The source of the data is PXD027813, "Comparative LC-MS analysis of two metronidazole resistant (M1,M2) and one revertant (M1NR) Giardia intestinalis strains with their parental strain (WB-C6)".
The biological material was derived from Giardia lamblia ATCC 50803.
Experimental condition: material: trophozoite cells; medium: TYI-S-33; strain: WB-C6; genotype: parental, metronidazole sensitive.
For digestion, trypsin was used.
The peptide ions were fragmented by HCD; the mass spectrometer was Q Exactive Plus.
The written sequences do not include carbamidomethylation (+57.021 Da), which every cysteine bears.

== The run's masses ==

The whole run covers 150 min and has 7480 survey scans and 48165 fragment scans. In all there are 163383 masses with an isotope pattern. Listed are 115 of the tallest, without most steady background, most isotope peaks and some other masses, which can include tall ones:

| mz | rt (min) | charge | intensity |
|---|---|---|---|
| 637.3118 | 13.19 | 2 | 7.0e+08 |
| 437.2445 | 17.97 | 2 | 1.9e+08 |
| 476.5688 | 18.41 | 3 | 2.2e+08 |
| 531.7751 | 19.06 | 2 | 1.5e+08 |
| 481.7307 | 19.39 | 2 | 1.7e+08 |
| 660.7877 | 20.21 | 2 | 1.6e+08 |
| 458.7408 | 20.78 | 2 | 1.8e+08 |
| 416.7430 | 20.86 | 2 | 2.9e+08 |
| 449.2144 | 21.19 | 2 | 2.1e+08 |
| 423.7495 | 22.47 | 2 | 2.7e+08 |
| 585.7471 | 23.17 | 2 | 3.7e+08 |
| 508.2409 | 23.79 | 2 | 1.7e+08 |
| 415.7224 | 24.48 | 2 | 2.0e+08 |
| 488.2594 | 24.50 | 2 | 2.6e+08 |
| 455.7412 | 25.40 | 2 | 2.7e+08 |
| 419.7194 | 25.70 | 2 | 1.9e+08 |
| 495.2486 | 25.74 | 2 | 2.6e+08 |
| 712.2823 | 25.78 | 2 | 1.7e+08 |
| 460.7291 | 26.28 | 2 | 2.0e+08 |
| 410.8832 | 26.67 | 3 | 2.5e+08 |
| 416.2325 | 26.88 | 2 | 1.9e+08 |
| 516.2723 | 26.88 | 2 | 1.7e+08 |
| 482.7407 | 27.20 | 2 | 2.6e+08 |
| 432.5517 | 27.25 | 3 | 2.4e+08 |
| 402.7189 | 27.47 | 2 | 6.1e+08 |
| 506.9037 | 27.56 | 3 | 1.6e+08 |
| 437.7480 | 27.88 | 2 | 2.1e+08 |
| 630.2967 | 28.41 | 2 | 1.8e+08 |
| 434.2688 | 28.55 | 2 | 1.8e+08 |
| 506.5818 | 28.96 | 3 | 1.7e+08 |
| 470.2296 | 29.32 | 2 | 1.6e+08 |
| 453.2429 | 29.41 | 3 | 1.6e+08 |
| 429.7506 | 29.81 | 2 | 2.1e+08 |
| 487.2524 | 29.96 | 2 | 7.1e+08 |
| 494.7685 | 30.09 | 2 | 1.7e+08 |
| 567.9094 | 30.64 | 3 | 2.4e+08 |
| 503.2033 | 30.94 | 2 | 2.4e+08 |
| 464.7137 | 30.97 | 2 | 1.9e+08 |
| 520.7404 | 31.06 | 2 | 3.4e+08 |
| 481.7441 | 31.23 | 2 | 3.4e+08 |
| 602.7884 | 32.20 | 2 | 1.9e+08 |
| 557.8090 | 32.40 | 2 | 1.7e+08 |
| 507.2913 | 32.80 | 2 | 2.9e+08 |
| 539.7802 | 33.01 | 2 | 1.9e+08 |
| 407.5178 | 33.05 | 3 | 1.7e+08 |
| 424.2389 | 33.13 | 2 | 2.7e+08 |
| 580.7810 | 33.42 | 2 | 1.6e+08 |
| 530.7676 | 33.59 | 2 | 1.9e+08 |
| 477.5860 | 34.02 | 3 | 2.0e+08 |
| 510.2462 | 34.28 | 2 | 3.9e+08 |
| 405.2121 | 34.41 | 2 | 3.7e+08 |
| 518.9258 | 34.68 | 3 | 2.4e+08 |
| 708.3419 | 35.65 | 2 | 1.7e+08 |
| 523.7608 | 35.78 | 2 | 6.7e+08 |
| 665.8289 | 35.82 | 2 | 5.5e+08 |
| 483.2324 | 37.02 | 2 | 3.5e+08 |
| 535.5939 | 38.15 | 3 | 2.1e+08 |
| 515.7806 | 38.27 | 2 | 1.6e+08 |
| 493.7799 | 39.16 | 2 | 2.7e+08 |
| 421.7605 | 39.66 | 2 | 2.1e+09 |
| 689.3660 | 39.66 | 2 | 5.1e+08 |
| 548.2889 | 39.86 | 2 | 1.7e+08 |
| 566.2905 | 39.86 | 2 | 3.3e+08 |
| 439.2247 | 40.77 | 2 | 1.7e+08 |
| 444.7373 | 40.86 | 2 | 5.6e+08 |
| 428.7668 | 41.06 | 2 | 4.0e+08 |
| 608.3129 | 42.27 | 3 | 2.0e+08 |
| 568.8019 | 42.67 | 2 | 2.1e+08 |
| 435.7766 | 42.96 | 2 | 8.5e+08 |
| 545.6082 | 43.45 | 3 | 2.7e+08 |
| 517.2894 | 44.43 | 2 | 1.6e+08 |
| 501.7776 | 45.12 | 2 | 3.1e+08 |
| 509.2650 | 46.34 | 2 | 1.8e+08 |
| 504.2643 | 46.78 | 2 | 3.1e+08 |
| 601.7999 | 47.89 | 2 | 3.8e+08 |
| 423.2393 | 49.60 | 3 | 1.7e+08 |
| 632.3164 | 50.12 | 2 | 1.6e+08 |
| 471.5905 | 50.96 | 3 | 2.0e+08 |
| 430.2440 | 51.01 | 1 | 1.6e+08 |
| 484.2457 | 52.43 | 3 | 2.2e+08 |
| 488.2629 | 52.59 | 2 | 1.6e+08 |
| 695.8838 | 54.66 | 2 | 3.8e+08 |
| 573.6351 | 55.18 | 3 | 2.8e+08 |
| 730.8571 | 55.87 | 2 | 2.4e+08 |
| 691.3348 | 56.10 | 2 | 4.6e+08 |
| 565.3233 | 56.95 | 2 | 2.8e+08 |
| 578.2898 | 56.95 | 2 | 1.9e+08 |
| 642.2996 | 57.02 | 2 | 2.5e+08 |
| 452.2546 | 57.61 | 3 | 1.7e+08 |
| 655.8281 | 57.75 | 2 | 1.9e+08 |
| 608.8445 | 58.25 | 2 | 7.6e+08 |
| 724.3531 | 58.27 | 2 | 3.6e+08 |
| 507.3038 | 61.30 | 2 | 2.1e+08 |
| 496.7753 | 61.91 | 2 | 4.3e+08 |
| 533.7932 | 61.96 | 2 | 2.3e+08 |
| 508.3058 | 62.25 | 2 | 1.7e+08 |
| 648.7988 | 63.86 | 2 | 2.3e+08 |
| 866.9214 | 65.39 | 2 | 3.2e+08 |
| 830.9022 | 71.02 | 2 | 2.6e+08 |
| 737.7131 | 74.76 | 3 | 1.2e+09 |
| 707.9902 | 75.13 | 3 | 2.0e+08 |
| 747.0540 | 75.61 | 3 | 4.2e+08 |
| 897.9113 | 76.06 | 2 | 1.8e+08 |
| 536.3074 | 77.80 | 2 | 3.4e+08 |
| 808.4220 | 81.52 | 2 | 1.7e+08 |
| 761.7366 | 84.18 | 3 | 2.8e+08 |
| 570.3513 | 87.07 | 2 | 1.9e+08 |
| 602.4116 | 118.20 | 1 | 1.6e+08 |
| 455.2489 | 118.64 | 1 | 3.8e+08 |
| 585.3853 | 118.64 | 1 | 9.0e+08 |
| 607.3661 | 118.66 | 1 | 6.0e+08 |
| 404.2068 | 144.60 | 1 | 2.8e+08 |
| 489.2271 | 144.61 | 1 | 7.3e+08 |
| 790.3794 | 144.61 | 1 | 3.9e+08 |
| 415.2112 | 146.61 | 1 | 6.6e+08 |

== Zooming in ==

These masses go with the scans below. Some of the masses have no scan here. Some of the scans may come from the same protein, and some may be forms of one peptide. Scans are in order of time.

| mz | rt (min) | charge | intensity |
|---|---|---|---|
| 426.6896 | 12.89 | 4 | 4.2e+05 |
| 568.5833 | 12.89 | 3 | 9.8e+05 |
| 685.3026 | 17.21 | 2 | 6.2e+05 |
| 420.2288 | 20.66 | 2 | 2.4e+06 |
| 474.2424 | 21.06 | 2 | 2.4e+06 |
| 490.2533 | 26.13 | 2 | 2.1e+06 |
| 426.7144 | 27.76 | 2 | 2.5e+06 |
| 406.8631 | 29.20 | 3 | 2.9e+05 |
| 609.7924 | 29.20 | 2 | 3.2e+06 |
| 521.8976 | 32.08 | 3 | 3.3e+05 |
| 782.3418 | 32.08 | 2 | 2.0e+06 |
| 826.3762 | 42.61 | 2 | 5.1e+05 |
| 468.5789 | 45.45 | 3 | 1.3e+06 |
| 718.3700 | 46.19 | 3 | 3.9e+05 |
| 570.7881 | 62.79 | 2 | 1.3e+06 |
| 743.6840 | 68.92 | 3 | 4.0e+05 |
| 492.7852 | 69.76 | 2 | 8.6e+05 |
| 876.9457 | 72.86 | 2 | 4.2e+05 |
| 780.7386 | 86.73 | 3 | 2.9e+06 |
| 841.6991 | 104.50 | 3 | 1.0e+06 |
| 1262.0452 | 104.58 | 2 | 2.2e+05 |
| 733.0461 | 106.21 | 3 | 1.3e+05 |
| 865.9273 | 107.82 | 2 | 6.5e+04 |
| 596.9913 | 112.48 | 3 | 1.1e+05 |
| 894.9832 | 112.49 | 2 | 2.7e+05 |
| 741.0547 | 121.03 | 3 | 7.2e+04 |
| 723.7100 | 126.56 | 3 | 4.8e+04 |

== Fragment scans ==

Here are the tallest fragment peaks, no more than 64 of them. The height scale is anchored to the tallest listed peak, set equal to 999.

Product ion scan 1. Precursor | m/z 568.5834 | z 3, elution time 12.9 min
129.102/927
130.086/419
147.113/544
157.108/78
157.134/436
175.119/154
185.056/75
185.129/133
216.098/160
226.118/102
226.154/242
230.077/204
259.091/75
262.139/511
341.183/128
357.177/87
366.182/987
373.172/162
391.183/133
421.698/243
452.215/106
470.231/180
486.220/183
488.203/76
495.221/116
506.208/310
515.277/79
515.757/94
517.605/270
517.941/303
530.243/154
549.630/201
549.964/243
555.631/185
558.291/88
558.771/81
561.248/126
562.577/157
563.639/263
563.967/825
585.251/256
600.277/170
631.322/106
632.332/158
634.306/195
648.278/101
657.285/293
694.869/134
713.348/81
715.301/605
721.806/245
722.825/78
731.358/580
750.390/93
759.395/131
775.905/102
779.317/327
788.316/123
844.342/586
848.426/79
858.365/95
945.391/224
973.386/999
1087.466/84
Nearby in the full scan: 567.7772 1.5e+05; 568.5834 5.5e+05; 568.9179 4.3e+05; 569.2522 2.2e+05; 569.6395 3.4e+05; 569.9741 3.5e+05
Hits:
- DNVRDDEEPKDEDK [0.99]
Protein: Uncharacterized protein (GL50803_0015213, A8B746)
Peak identities: y(1) +K at 147.11, y(2) +D at 262.14, y(3) +E at 391.18, y(4) +D at 506.21, y(5) +K at 634.31, y(6) +P at 731.36, y(6)++ at 366.18, y(8)++ +EE at 495.22, y(13)+++ at 530.24, b(2) +DN at 230.08, b(5) +VRD at 600.28, b(6) +D at 715.30, b(7) +E at 844.34, b(8) +E at 973.39, b(11)++ +PKD at 657.29, b(12)++ +E at 721.81, b(13)++ +D at 779.32, y(1)-H2O at 129.10, y(1)-NH3 at 130.09, y(3)-H2O at 373.17, y(4)-H2O at 488.20, y(6)-H2O at 713.35, y(6)-H2O++ at 357.18, y(7)-H2O++ at 421.70, y(8)-H2O++ at 486.22, b(11)-H2O++ at 648.28, a(8) at 945.39, precursor-H2O+++ at 562.58, int. PK at 226.15, int. EE at 259.09, int. PKD at 341.18, int. PKDED at 585.25

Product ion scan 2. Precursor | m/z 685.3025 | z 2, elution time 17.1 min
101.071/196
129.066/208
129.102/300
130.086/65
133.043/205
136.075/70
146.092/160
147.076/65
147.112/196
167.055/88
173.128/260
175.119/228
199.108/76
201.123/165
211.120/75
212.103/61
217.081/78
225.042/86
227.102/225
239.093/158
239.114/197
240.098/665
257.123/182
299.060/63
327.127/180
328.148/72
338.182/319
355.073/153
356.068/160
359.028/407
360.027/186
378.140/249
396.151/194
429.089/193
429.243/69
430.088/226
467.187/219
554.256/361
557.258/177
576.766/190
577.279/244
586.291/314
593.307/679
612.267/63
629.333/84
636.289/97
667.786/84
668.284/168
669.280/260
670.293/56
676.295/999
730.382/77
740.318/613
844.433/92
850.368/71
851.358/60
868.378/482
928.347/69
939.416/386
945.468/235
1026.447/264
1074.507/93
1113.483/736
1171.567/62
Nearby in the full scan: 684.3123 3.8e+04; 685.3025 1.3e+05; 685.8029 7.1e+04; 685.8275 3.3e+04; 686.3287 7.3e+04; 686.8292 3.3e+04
Hits:
- QQSSAQADSEYR [0.99]
Protein: Uncharacterized protein (GL50803_0021201, A8BS32)
Peak identities: y(1) +R at 175.12, y(2) +Y at 338.18, y(4) +SE at 554.26, y(5) +D at 669.28, y(6) +A at 740.32, y(7) +Q at 868.38, y(8) +A at 939.42, y(9) +S at 1026.45, y(10) +S at 1113.48, b(2) +QQ at 257.12, y(7)-H2O at 850.37, y(7)-NH3 at 851.36, b(2)-H2O at 239.11, b(2)-NH3 at 240.10, b(3)-NH3 at 327.13, b(6)-H2O at 612.27, a(1) at 101.07, precursor-H2O++ at 676.30, int. SE at 217.08, immonium Y at 136.08

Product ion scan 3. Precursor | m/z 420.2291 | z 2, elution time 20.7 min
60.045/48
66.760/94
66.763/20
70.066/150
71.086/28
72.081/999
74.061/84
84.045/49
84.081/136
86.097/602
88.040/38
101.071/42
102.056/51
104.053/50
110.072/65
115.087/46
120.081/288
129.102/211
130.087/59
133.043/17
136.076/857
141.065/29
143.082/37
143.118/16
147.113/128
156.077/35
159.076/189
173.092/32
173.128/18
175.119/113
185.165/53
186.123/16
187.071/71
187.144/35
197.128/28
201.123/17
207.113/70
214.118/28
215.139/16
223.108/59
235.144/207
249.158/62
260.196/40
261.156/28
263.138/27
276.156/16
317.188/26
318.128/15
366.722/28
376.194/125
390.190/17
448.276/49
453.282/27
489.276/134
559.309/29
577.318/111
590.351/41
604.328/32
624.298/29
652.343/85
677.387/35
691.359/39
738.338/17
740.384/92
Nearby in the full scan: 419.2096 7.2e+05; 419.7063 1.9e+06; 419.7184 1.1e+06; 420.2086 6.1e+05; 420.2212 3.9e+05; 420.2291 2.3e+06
Hits:
- VYESTLK [0.99]
Protein: Eukaryotic translation initiation factor eIF2A (GL50803_009899, D3KHR5)
Peak identities: y(1) +K at 147.11, y(2) +L at 260.20, y(4) +ST at 448.28, y(5) +E at 577.32, y(6) +Y at 740.38, b(2) +VY at 263.14, y(1)-H2O at 129.10, y(1)-NH3 at 130.09, y(5)-H2O at 559.31, a(2) at 235.14, int. TL-CO at 187.14, int. TL-H2O at 197.13, int. TL at 215.14, int. EST at 318.13, immonium S at 60.05, immonium V at 72.08, immonium T at 74.06, immonium E-H2O at 84.05, immonium K-NH3 at 84.08, immonium L/I at 86.10, immonium E at 102.06, immonium Y at 136.08

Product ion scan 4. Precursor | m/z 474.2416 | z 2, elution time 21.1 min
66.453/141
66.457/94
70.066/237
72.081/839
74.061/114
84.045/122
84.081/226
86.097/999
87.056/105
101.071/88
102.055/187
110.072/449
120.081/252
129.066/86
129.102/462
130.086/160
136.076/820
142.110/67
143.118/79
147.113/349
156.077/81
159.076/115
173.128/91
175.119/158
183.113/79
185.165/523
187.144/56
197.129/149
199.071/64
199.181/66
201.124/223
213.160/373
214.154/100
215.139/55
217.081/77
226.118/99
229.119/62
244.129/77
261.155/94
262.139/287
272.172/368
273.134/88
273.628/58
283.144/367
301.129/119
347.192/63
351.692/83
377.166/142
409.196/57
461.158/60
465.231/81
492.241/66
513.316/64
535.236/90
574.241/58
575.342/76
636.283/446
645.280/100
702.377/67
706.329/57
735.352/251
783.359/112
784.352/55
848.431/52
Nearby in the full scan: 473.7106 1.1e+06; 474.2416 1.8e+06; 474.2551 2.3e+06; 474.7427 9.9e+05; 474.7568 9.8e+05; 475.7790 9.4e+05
Hits:
- HYCIINK [0.99]
Protein: Eukaryotic translation initiation factor eIF2A (GL50803_009899, D3KHR5)
Peak identities: y(1) +K at 147.11, y(2) +N at 261.16, b(2) +HY at 301.13, b(3) +C at 461.16, b(4) +I at 574.24, y(1)-H2O at 129.10, y(1)-NH3 at 130.09, y(2)-NH3 at 244.13, b(6)-H2O at 783.36, a(2) at 273.13, precursor-H2O++ at 465.23, immonium K-NH3 at 84.08, immonium L/I at 86.10, immonium N at 87.06, immonium H at 110.07, immonium Y at 136.08

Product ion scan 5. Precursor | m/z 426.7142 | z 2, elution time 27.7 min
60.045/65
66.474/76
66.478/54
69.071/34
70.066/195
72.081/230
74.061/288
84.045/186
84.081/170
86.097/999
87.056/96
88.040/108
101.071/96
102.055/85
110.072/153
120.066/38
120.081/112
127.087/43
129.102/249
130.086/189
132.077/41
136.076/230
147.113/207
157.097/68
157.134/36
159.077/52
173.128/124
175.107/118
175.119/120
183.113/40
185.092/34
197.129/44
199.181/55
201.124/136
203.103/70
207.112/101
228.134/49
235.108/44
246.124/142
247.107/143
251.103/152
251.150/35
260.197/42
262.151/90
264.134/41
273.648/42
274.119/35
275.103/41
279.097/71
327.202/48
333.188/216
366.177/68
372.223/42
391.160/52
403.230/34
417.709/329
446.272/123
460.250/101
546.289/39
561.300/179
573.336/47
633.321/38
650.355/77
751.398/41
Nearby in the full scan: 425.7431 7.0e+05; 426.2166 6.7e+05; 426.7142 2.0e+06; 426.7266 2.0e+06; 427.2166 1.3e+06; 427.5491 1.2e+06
Hits:
- QYDLASR [0.98]
Protein: Eukaryotic translation initiation factor eIF2A (GL50803_009899, D3KHR5)
Peak identities: y(1) +R at 175.12, y(2) +S at 262.15, y(3) +A at 333.19, y(4) +L at 446.27, y(5) +D at 561.30, b(2)-H2O at 274.12, b(2)-NH3 at 275.10, a(1) at 101.07, a(2) at 264.13, precursor-H2O++ at 417.71, immonium S at 60.05, immonium Q-NH3 at 84.05, immonium L/I at 86.10, immonium D at 88.04, immonium Y at 136.08

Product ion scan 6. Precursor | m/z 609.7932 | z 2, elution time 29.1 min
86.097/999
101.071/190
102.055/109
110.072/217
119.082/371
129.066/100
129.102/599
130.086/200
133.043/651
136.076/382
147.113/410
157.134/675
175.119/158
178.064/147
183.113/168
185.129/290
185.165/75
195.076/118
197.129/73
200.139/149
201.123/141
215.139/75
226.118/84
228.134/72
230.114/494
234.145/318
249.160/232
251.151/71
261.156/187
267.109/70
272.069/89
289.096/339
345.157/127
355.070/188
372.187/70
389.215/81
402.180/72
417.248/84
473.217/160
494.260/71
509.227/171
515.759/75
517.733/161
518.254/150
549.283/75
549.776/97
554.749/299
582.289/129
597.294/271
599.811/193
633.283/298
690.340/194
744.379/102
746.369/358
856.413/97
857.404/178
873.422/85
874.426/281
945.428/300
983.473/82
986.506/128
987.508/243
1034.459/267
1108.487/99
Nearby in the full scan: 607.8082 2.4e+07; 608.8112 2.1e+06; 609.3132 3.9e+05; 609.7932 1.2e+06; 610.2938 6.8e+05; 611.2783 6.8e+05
Hits:
- ALCQLDEQNK [0.99]
Protein: Uncharacterized protein (GL50803_0015213, A8B746)
Peak identities: y(1) +K at 147.11, y(2) +N at 261.16, y(3) +Q at 389.22, y(4) +E at 518.25, y(5) +D at 633.28, y(6) +L at 746.37, y(7) +Q at 874.43, y(8) +C at 1034.46, y(8)++ at 517.73, b(2) +AL at 185.13, b(3) +C at 345.16, b(4) +Q at 473.22, y(1)-H2O at 129.10, y(1)-NH3 at 130.09, y(3)-NH3 at 372.19, y(7)-H2O at 856.41, y(7)-NH3 at 857.40, a(2) at 157.13, int. LCQ at 402.18, immonium L/I at 86.10, immonium Q at 101.07, immonium E at 102.06, immonium C(cam) at 133.04

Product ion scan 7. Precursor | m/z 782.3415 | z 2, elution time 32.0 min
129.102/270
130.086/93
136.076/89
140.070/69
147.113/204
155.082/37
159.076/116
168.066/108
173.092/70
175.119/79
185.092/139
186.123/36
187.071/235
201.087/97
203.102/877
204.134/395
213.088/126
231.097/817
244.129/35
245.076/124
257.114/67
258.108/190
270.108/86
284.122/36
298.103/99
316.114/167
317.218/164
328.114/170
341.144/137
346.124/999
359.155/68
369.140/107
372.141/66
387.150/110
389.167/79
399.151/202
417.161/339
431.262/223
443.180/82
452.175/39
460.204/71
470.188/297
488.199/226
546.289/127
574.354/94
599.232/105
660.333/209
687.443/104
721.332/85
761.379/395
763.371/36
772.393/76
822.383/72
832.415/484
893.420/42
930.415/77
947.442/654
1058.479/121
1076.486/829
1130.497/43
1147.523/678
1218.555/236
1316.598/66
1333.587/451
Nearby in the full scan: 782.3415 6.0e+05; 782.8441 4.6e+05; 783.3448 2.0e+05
Hits:
- TEDAAEDATNDNLGK [0.99]
Protein: Uncharacterized protein (GL50803_0015213, A8B746)
Peak identities: y(1) +K at 147.11, y(2) +G at 204.13, y(3) +L at 317.22, y(4) +N at 431.26, y(5) +D at 546.29, y(6) +N at 660.33, y(7) +T at 761.38, y(8) +A at 832.42, y(9) +D at 947.44, y(10) +E at 1076.49, y(11) +A at 1147.52, y(12) +A at 1218.56, y(13) +D at 1333.59, b(2) +TE at 231.10, b(3) +D at 346.12, b(4) +A at 417.16, b(5) +A at 488.20, y(1)-H2O at 129.10, y(1)-NH3 at 130.09, y(2)-H2O at 186.12, y(9)-NH3 at 930.42, y(10)-H2O at 1058.48, y(11)-NH3 at 1130.50, b(2)-H2O at 213.09, b(3)-H2O at 328.11, b(4)-H2O at 399.15, b(5)-H2O at 470.19, b(6)-H2O at 599.23, a(2) at 203.10, a(4) at 389.17, a(5) at 460.20, int. AT-H2O at 155.08, int. DA-CO at 159.08, int. AT at 173.09, int. DA at 187.07, int. AE at 201.09, int. ED at 245.08, int. DAA at 258.11, int. EDA-H2O at 298.10, int. EDA at 316.11, int. EDAA at 387.15

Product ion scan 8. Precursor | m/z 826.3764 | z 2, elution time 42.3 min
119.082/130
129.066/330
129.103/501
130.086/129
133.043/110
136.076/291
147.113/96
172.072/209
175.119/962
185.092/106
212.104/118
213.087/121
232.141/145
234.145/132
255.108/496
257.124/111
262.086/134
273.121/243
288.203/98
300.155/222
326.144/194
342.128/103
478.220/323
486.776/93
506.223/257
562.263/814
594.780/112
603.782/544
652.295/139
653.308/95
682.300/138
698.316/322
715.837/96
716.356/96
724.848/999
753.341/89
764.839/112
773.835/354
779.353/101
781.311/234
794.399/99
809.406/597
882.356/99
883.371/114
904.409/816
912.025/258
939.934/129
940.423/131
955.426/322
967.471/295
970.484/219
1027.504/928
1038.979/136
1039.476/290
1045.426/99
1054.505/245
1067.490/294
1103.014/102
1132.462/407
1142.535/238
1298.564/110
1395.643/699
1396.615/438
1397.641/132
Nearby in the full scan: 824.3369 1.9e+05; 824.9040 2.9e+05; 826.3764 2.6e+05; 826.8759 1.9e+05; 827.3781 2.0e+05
Hits:
- GAQPDESSAPLSYDSK [0.99]
Protein: Uncharacterized protein (GL50803_0021201, A8BS32)
Peak identities: y(1) +K at 147.11, y(2) +S at 234.15, y(7) at 809.41, y(9) +SA at 967.47, y(10) +S at 1054.51, y(12) +DE at 1298.56, y(13) +P at 1395.64, y(13)++ at 698.32, b(2) +GA at 129.07, b(3) +Q at 257.12, y(1)-H2O at 129.10, y(1)-NH3 at 130.09, y(14)-H2O++ at 753.34, int. PDE at 342.13, immonium Y at 136.08

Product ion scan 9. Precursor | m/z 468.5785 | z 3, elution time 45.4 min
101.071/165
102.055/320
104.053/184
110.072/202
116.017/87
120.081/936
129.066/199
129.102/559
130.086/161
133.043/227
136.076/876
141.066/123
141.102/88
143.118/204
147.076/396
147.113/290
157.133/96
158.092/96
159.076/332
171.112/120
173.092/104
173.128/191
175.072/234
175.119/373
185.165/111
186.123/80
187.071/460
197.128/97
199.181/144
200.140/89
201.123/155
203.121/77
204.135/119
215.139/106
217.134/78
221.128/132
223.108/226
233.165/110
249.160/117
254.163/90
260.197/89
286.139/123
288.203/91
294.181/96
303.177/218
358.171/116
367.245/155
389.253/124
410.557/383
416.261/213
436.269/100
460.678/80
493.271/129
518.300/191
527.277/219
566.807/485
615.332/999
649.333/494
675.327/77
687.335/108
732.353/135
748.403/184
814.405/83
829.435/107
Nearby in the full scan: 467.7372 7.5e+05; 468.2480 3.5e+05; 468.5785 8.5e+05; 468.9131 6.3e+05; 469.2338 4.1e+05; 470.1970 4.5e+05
Hits:
- SSPFRPGCVIGAR [0.95]
Protein: Uncharacterized protein (GL50803_0015213, A8B746)
Peak identities: y(1) +R at 175.12, y(3) +GA at 303.18, y(4) +I at 416.26, y(8) at 829.44, y(9)++ +R at 493.27, y(10)++ +F at 566.81, y(11)++ +P at 615.33, y(11)+++ at 410.56, b(2) +SS at 175.07, y(1)-NH3 at 158.09, a(2) at 147.08, immonium F at 120.08, immonium C(cam) at 133.04

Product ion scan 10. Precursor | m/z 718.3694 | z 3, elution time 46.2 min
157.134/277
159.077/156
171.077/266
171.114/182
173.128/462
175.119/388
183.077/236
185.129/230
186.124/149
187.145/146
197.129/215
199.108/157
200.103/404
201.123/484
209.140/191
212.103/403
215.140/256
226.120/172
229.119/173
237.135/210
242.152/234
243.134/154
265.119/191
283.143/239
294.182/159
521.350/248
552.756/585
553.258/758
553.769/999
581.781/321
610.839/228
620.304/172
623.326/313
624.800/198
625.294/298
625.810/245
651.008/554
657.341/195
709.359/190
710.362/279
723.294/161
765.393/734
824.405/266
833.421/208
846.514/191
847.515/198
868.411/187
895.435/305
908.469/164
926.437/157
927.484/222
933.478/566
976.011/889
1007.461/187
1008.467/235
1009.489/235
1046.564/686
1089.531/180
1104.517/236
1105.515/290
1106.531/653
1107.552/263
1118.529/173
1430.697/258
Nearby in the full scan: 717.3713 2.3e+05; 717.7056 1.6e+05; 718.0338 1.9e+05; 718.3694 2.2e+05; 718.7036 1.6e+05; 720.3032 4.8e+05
Hits:
- TVDAAHGLPALPNANSPAHGGGK selected as M+1 [0.90]
Protein: Uncharacterized protein (GL50803_0021201, A8BS32)
Peak identities: y(7) at 623.33, y(8) +S at 710.36, y(9) +N at 824.41, y(10) +A at 895.44, y(11) +N at 1009.49, y(12) +P at 1106.53, y(12)++ at 553.77, b(2) +TV at 201.12, b(8) at 765.39, b(10) +PA at 933.48, b(11) +L at 1046.56, y(2)-H2O at 186.12, a(2) at 173.13, int. PNA at 283.14

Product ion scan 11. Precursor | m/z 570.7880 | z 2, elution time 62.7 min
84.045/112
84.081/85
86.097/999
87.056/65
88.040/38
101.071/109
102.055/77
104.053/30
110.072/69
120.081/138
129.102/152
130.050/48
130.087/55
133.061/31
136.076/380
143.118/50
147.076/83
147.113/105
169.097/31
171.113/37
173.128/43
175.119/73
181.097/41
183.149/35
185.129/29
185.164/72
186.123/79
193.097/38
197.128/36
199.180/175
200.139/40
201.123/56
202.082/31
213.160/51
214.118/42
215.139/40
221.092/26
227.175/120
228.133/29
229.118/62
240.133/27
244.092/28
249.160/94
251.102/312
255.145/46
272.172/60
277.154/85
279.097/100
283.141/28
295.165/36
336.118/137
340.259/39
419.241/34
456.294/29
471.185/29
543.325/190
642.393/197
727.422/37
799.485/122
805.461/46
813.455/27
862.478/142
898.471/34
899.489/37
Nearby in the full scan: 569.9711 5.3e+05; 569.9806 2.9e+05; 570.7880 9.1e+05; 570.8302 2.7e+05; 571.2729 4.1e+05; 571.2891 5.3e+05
Hits:
- DYGYVSAIPR [0.99]
Protein: Eukaryotic translation initiation factor eIF2A (GL50803_009899, D3KHR5)
Peak identities: y(1) +R at 175.12, y(2) +P at 272.17, y(4) +AI at 456.29, y(5) +S at 543.33, y(6) +V at 642.39, y(7) +Y at 805.46, y(8) +G at 862.48, b(2) +DY at 279.10, b(3) +G at 336.12, y(2)-NH3 at 255.15, a(1) at 88.04, a(2) at 251.10, int. AI at 185.13, int. YG-CO at 193.10, int. YG at 221.09, immonium L/I at 86.10, immonium Y at 136.08

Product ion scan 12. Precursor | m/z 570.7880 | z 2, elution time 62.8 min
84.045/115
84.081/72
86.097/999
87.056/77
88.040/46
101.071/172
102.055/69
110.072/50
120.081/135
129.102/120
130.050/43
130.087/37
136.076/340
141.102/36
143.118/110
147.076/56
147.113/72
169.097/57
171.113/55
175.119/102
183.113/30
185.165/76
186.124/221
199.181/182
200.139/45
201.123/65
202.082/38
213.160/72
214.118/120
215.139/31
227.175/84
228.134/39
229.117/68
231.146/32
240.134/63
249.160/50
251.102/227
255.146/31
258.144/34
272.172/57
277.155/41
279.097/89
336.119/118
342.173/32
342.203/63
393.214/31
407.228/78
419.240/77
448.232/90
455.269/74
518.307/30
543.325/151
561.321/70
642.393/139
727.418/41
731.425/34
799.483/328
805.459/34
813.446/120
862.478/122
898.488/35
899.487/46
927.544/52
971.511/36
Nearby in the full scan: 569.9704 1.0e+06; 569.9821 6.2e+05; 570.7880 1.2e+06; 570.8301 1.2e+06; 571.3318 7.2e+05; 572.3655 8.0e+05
Same precursor as scan 11 and at about the same time. Shared peaks include scan 11's b(2), b(3), y(1), y(2), y(5), y(6), y(7) and y(8).
Hits:
- DYGYVSAIPR [0.99]
Protein: Eukaryotic translation initiation factor eIF2A (GL50803_009899, D3KHR5)
Peak identities: y(1) +R at 175.12, y(2) +P at 272.17, y(5) +SAI at 543.33, y(6) +V at 642.39, y(7) +Y at 805.46, y(8) +G at 862.48, b(2) +DY at 279.10, b(3) +G at 336.12, y(2)-NH3 at 255.15, a(1) at 88.04, a(2) at 251.10, int. VSA-H2O at 240.13, int. VSA at 258.14, immonium L/I at 86.10, immonium Y at 136.08

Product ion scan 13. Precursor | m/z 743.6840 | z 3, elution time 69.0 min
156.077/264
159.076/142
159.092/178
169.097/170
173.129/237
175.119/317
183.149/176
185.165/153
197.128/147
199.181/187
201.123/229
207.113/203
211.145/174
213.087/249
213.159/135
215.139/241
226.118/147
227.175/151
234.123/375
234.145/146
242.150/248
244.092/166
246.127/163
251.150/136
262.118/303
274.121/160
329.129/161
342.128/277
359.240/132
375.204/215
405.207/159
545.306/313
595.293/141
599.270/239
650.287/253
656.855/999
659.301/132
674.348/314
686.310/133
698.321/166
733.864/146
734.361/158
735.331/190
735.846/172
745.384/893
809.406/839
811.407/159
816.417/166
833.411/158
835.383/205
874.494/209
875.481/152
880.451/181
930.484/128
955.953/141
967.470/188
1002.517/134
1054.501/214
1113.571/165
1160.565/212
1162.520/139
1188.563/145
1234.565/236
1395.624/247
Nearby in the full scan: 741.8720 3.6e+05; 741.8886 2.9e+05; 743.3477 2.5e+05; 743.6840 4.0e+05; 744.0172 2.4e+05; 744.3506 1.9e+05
Hits:
- NFITTGAQPDESSAPLSYDSK selected as M+1 [0.99]
Protein: Uncharacterized protein (GL50803_0021201, A8BS32)
Peak identities: y(2) +SK at 234.15, y(5) +SYD at 599.27, y(7) +PL at 809.41, y(7)++ at 405.21, y(8) +A at 880.45, y(9) +S at 967.47, y(10) +S at 1054.50, y(13) +PDE at 1395.62, y(13)++ at 698.32, b(2) +NF at 262.12, b(3) +I at 375.20, b(8) at 833.41, b(9) +P at 930.48, a(2) at 234.12, int. PDE at 342.13

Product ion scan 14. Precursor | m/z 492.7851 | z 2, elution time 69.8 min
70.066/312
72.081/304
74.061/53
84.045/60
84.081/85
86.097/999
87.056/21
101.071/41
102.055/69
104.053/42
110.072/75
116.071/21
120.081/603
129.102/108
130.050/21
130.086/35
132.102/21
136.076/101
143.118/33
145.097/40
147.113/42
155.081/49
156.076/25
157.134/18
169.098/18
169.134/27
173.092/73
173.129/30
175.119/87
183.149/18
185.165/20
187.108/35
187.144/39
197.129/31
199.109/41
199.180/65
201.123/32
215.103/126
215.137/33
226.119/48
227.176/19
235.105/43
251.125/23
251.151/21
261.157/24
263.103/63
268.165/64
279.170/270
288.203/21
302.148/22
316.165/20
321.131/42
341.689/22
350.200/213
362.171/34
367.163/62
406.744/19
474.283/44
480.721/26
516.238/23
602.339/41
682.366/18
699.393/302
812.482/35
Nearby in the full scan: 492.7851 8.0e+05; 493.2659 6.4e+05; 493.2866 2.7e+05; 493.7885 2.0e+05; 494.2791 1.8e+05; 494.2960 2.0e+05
Hits:
- ATLPQWLR [0.99]
Protein: Uncharacterized protein (GL50803_0015213, A8B746)
Peak identities: y(1) +R at 175.12, y(2) +L at 288.20, y(3) +W at 474.28, y(4) +Q at 602.34, y(5) +P at 699.39, y(5)++ at 350.20, y(6) +L at 812.48, y(6)++ at 406.74, b(2) +AT at 173.09, y(5)-NH3 at 682.37, y(5)-NH3++ at 341.69, b(2)-H2O at 155.08, b(3)-H2O at 268.17, a(2) at 145.10, int. TL-CO at 187.14, int. TL-H2O at 197.13, int. TL at 215.14, int. PQ at 226.12, immonium P at 70.07, immonium T at 74.06, immonium Q-NH3 at 84.05, immonium L/I at 86.10, immonium Q at 101.07

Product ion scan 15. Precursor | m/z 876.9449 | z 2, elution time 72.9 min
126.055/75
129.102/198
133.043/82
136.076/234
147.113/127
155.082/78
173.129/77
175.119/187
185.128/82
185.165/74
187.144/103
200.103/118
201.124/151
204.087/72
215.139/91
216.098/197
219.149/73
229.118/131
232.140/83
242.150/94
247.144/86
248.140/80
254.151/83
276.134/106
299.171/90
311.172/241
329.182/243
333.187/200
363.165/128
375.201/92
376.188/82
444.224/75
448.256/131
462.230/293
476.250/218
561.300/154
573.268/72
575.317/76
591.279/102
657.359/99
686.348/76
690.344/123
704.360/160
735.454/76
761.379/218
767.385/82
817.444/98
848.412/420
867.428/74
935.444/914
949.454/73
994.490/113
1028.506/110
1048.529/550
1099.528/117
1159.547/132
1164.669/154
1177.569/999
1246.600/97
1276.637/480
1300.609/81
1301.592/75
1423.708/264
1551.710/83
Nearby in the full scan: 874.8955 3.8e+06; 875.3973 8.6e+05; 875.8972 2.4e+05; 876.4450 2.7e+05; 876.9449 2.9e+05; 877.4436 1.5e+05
Hits:
- LSQFVELSSAEVETGR selected as M+1 [0.99]
Protein: Eukaryotic translation initiation factor eIF2A (GL50803_009899, D3KHR5)
Peak identities: y(1) +R at 175.12, y(2) +G at 232.14, y(3) +T at 333.19, y(4) +E at 462.23, y(5) +V at 561.30, y(6) +E at 690.34, y(7) +A at 761.38, y(8) +S at 848.41, y(9) +S at 935.44, y(10) +L at 1048.53, y(11) +E at 1177.57, y(12) +V at 1276.64, y(13) +F at 1423.71, b(2) +LS at 201.12, b(3) +Q at 329.18, b(4) +F at 476.25, b(5) +V at 575.32, b(6) +E at 704.36, b(7) +L at 817.44, y(4)-H2O at 444.22, y(14)-H2O++ at 767.39, b(3)-H2O at 311.17, b(6)-H2O at 686.35, a(2) at 173.13, a(4) at 448.26, int. SQ at 216.10, int. FV-CO at 219.15, int. VE at 229.12, int. FV at 247.14, int. QF-CO at 248.14, int. QF at 276.13, int. SQF at 363.17, int. QFV at 375.20, int. FVE at 376.19

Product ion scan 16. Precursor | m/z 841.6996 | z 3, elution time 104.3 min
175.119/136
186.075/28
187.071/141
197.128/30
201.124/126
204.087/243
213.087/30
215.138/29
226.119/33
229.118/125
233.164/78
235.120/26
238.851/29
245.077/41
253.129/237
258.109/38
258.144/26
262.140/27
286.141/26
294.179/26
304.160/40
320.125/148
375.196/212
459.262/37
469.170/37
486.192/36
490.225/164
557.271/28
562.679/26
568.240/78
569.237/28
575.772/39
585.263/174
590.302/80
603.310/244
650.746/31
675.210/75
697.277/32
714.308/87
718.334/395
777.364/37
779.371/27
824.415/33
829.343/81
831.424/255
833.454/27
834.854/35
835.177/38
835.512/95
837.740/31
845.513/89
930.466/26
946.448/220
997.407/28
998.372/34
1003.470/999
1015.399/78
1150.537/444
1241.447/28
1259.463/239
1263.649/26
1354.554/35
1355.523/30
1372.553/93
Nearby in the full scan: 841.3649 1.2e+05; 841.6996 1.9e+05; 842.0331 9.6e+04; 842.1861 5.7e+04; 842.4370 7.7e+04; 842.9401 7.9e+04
Hits:
- DAAGGNVEDGEEDLFGDLDLDAER selected as M+1 [0.99]
Protein: Uncharacterized protein (GL50803_0021201, A8BS32)
Peak identities: y(1) +R at 175.12, y(2) +E at 304.16, y(3) +A at 375.20, y(4) +D at 490.23, y(5) +L at 603.31, y(6) +D at 718.33, y(7) +L at 831.42, y(8) +D at 946.45, y(9) +G at 1003.47, y(10) +F at 1150.54, y(10)++ at 575.77, b(2) +DA at 187.07, b(3) +A at 258.11, b(6) +GGN at 486.19, b(7) +V at 585.26, b(8) +E at 714.31, b(11) +DGE at 1015.40, b(13) +ED at 1259.46, b(14) +L at 1372.55, b(6)-NH3 at 469.17, b(7)-NH3 at 568.24, b(8)-NH3 at 697.28, b(11)-NH3 at 998.37, b(13)-H2O at 1241.45, b(14)-NH3 at 1355.52, a(7) at 557.27, int. VE-CO at 201.12, int. VE at 229.12, int. ED at 245.08, int. GDL at 286.14, int. FGD at 320.13

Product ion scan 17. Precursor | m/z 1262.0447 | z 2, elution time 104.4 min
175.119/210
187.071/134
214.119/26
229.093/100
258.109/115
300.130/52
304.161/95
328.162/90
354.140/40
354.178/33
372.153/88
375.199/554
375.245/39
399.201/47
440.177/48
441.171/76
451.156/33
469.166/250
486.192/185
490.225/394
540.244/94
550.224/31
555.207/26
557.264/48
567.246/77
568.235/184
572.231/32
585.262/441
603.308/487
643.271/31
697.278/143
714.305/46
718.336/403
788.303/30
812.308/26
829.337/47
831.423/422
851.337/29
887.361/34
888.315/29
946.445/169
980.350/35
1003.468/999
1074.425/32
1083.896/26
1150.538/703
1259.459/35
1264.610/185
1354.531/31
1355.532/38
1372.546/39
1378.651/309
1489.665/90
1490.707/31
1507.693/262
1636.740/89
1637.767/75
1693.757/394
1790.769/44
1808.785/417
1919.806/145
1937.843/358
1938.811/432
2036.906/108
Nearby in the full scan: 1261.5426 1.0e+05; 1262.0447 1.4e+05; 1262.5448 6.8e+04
Hits:
- DAAGGNVEDGEEDLFGDLDLDAER selected as M+1 [0.99]
Protein: Uncharacterized protein (GL50803_0021201, A8BS32)
Peak identities: y(1) +R at 175.12, y(2) +E at 304.16, y(3) +A at 375.20, y(4) +D at 490.23, y(5) +L at 603.31, y(6) +D at 718.34, y(7) +L at 831.42, y(8) +D at 946.45, y(9) +G at 1003.47, y(10) +F at 1150.54, y(12) +DL at 1378.65, y(13) +E at 1507.69, y(14) +E at 1636.74, y(15) +G at 1693.76, y(16) +D at 1808.79, y(17) +E at 1937.84, y(18) +V at 2036.91, b(2) +DA at 187.07, b(3) +A at 258.11, b(5) +GG at 372.15, b(6) +N at 486.19, b(7) +V at 585.26, b(8) +E at 714.31, b(9) +D at 829.34, b(13) at 1259.46, b(14) +L at 1372.55, y(16)-H2O at 1790.77, b(5)-H2O at 354.14, b(6)-NH3 at 469.17, b(7)-H2O at 567.25, b(7)-NH3 at 568.24, b(8)-NH3 at 697.28, b(9)-NH3 at 812.31, b(14)-H2O at 1354.53, b(14)-NH3 at 1355.53, a(7) at 557.26, int. NV at 214.12, int. GGN at 229.09, int. AGGN at 300.13, int. GGNV at 328.16

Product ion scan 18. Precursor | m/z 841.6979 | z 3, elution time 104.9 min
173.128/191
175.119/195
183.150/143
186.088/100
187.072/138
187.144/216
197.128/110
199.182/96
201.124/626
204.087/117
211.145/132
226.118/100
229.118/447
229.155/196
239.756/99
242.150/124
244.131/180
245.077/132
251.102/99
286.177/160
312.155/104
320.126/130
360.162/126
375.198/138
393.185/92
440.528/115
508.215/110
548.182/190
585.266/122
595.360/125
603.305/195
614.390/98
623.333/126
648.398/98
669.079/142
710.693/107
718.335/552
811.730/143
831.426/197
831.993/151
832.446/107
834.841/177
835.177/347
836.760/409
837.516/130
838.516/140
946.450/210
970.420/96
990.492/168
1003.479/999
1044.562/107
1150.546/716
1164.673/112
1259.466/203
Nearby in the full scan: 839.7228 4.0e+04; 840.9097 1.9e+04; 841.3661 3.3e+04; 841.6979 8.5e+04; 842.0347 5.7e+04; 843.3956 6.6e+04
Hits:
- DAAGGNVEDGEEDLFGDLDLDAER selected as M+1 [0.90]
Protein: Uncharacterized protein (GL50803_0021201, A8BS32)
Peak identities: y(1) +R at 175.12, y(3) +AE at 375.20, y(5) +LD at 603.31, y(6) +D at 718.34, y(7) +L at 831.43, y(8) +D at 946.45, y(9) +G at 1003.48, y(10) +F at 1150.55, b(2) +DA at 187.07, b(7) at 585.27, b(13) at 1259.47, int. AGG at 186.09, int. FGD at 320.13

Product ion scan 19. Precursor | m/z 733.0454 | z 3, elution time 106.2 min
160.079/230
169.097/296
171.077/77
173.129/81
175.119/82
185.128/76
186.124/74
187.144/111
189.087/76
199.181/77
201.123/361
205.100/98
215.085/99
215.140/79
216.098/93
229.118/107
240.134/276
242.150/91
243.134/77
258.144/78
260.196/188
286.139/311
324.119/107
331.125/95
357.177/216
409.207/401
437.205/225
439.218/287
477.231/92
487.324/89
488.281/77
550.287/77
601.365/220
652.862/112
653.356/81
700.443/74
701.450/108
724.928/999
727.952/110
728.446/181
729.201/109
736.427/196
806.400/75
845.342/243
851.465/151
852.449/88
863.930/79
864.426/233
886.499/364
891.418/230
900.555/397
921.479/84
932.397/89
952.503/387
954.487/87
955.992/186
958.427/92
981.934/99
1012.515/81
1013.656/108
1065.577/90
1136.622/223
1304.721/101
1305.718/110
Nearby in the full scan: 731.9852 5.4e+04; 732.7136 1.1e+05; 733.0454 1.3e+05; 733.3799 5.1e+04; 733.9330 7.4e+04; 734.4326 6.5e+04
Hits:
- NSEQIYGVPAALTDALIYEK selected as M+2 [0.90]
Protein: Uncharacterized protein (GL50803_0015213, A8B746)
Peak identities: y(3) +YEK at 439.22, y(6) +ALI at 736.43, y(7) +D at 851.47, y(8) +T at 952.50, y(9) +L at 1065.58, y(10) +A at 1136.62, y(12) +PA at 1304.72, y(12)++ at 652.86, b(3) +NSE at 331.13, b(8) at 891.42, y(2)-H2O at 258.14, y(12) isotope at 1305.72

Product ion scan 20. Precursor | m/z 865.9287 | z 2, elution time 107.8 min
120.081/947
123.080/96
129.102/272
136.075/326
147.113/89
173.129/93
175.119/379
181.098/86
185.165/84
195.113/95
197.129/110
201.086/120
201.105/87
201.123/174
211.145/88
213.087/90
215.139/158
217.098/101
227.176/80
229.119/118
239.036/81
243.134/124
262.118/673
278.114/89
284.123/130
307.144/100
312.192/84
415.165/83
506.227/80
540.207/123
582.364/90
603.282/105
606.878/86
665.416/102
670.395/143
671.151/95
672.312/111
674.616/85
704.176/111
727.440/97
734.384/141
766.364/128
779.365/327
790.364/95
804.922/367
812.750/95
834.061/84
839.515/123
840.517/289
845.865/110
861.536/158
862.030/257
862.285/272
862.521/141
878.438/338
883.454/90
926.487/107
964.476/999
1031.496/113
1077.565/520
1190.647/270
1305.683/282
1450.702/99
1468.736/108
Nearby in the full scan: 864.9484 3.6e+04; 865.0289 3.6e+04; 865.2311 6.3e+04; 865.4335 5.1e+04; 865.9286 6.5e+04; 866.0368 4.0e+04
Hits:
- FNYDLITEMSLIDR selected as M+1 [0.99]
Protein: Uncharacterized protein (GL50803_0021201, A8BS32)
Peak identities: y(1) +R at 175.12, y(6) at 734.38, y(8) +TE at 964.48, y(9) +I at 1077.57, y(10) +L at 1190.65, y(11) +D at 1305.68, y(12) +Y at 1468.74, b(2) +FN at 262.12, b(4) +YD at 540.21, y(12)-H2O at 1450.70, int. SL-CO at 173.13, int. IT-H2O at 197.13, int. SL at 201.12, int. IT at 215.14, int. LI at 227.18, int. DL at 229.12, int. NY at 278.11, int. NYDL at 506.23, immonium F at 120.08, immonium Y at 136.08

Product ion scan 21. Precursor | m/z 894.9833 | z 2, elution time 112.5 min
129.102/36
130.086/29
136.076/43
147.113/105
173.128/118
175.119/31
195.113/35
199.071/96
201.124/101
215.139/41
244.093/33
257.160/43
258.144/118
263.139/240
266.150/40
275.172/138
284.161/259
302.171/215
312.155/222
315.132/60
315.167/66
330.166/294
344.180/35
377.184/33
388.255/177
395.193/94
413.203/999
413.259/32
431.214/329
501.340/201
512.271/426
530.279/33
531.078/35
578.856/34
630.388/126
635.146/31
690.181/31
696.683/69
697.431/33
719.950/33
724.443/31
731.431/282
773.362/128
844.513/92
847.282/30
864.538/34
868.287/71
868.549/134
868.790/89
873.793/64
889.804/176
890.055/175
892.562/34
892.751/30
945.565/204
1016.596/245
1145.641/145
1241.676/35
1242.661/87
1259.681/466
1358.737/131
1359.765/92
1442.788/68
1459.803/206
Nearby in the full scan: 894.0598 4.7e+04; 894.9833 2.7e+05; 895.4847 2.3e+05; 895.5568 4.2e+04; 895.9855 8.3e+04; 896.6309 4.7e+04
Hits:
- [+42.0106]-SSITVNEATLTELLQK [0.99]
Protein: Uncharacterized protein (GL50803_0021201, A8BS32)
Peak identities: y(1) +K at 147.11, y(2) +Q at 275.17, y(3) +L at 388.26, y(4) +L at 501.34, y(5) +E at 630.39, y(6) +T at 731.43, y(7) +L at 844.51, y(8) +T at 945.57, y(9) +A at 1016.60, y(10) +E at 1145.64, y(11) +N at 1259.68, y(12) +V at 1358.74, y(13) +T at 1459.80, b(3) +[+42.0106]-SSI at 330.17, b(4) +T at 431.21, b(5) +V at 530.28, b(7) +NE at 773.36, y(1)-H2O at 129.10, y(1)-NH3 at 130.09, y(2)-H2O at 257.16, y(2)-NH3 at 258.14, y(11)-H2O at 1241.68, y(11)-NH3 at 1242.66, y(13)-NH3 at 1442.79, b(2)-H2O at 199.07, b(3)-H2O at 312.16, b(4)-H2O at 413.20, b(5)-H2O at 512.27, a(3) at 302.17, int. SI-CO at 173.13, int. SI at 201.12, int. IT at 215.14, int. NE at 244.09, int. NEA at 315.13, int. TVN at 315.17, int. LTE at 344.18

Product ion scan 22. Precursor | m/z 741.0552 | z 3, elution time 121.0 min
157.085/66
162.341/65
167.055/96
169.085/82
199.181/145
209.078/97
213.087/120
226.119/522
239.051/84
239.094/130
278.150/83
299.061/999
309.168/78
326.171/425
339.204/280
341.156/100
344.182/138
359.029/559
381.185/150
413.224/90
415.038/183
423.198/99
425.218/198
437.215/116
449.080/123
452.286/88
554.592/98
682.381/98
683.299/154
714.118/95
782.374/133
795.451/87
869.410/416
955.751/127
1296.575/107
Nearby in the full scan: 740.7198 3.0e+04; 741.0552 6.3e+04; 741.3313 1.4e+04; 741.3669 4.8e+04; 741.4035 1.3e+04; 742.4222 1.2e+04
Hits:
- ETLLPQILLDNTSVEEFMK selected as M+1 [0.90]
Protein: Uncharacterized protein (GL50803_0015213, A8B746)
Peak identities: y(2) +MK at 278.15, y(3) +F at 425.22, y(5) +EE at 683.30, y(6) +V at 782.37, y(7) +S at 869.41, b(3) +ETL at 344.18, b(6) +LPQ at 682.38, b(7) +I at 795.45, b(2)-H2O at 213.09, b(3)-H2O at 326.17, int. LLPQ at 452.29

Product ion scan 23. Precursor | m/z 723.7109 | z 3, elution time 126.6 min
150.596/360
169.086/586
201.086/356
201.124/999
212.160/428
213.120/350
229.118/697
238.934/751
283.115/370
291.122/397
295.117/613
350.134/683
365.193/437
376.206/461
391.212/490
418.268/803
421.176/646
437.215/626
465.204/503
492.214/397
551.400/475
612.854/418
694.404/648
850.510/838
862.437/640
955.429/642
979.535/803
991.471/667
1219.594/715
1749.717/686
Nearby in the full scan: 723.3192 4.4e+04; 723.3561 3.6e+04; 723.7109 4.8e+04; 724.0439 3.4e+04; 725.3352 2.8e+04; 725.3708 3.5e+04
Hits:
- ADYAAVGLAEEVEGVYLSAIK selected as M+1 [0.90]
Protein: Eukaryotic translation initiation factor eIF2A (GL50803_009899, D3KHR5)
Peak identities: y(4) at 418.27, y(6) +YL at 694.40, y(8) +GV at 850.51, y(9) +E at 979.54, b(3) +ADY at 350.13, b(4) +A at 421.18, b(5) +A at 492.21, y(4)-NH3++ at 201.12

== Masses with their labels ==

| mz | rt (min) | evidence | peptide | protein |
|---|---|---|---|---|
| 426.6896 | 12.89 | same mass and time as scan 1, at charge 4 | DNVRDDEEPKDEDK | Uncharacterized protein (A8B746) |
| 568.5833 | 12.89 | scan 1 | DNVRDDEEPKDEDK | Uncharacterized protein (A8B746) |
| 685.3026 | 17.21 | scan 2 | QQSSAQADSEYR | Uncharacterized protein (A8BS32) |
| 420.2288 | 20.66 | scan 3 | VYESTLK | Eukaryotic translation initiation factor eIF2A (D3KHR5) |
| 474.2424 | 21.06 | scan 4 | HYCIINK | Eukaryotic translation initiation factor eIF2A (D3KHR5) |
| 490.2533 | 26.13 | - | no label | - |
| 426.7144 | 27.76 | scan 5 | QYDLASR | Eukaryotic translation initiation factor eIF2A (D3KHR5) |
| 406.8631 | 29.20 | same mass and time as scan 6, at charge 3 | ALCQLDEQNK | Uncharacterized protein (A8B746) |
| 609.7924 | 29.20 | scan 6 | ALCQLDEQNK | Uncharacterized protein (A8B746) |
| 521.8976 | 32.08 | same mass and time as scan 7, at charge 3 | TEDAAEDATNDNLGK | Uncharacterized protein (A8B746) |
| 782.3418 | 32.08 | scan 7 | TEDAAEDATNDNLGK | Uncharacterized protein (A8B746) |
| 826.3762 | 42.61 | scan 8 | GAQPDESSAPLSYDSK | Uncharacterized protein (A8BS32) |
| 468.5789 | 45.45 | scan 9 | SSPFRPGCVIGAR | Uncharacterized protein (A8B746) |
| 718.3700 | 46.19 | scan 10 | TVDAAHGLPALPNANSPAHGGGK selected as M+1 | Uncharacterized protein (A8BS32) |
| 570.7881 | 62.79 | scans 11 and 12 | DYGYVSAIPR | Eukaryotic translation initiation factor eIF2A (D3KHR5) |
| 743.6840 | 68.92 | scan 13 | NFITTGAQPDESSAPLSYDSK selected as M+1 | Uncharacterized protein (A8BS32) |
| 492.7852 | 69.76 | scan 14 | ATLPQWLR | Uncharacterized protein (A8B746) |
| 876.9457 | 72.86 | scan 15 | LSQFVELSSAEVETGR selected as M+1 | Eukaryotic translation initiation factor eIF2A (D3KHR5) |
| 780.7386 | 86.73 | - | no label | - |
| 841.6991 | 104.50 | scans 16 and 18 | DAAGGNVEDGEEDLFGDLDLDAER selected as M+1 | Uncharacterized protein (A8BS32) |
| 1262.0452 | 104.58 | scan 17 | DAAGGNVEDGEEDLFGDLDLDAER selected as M+1 | Uncharacterized protein (A8BS32) |
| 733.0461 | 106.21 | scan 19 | NSEQIYGVPAALTDALIYEK selected as M+2 | Uncharacterized protein (A8B746) |
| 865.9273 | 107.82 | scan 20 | FNYDLITEMSLIDR selected as M+1 | Uncharacterized protein (A8BS32) |
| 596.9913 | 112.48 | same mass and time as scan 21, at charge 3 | [+42.0106]-SSITVNEATLTELLQK | Uncharacterized protein (A8BS32) |
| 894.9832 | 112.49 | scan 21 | [+42.0106]-SSITVNEATLTELLQK | Uncharacterized protein (A8BS32) |
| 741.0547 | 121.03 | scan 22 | ETLLPQILLDNTSVEEFMK selected as M+1 | Uncharacterized protein (A8B746) |
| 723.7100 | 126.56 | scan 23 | ADYAAVGLAEEVEGVYLSAIK selected as M+1 | Eukaryotic translation initiation factor eIF2A (D3KHR5) |

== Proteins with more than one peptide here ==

- Scans 1, 6, 7, 9, 14, 19 and 22: 7 peptides of Uncharacterized protein (GL50803_0015213, A8B746). These scans cover residues 43-50, 108-120, 341-350, 353-381, 468-487 and 565-583 of its 617 residues.
- Scans 2, 8, 10, 13, 16, 17, 18, 20 and 21: 7 peptides of Uncharacterized protein (GL50803_0021201, A8BS32). These scans cover residues 2-17, 64-100, 119-142, 153-173 and 243-254 of its 270 residues.
- Scans 3, 4, 5, 11, 12, 15 and 23: 6 peptides of Eukaryotic translation initiation factor eIF2A (GL50803_009899, D3KHR5). These scans cover residues 60-66, 158-164, 168-177, 223-238, 302-308 and 494-514 of its 528 residues.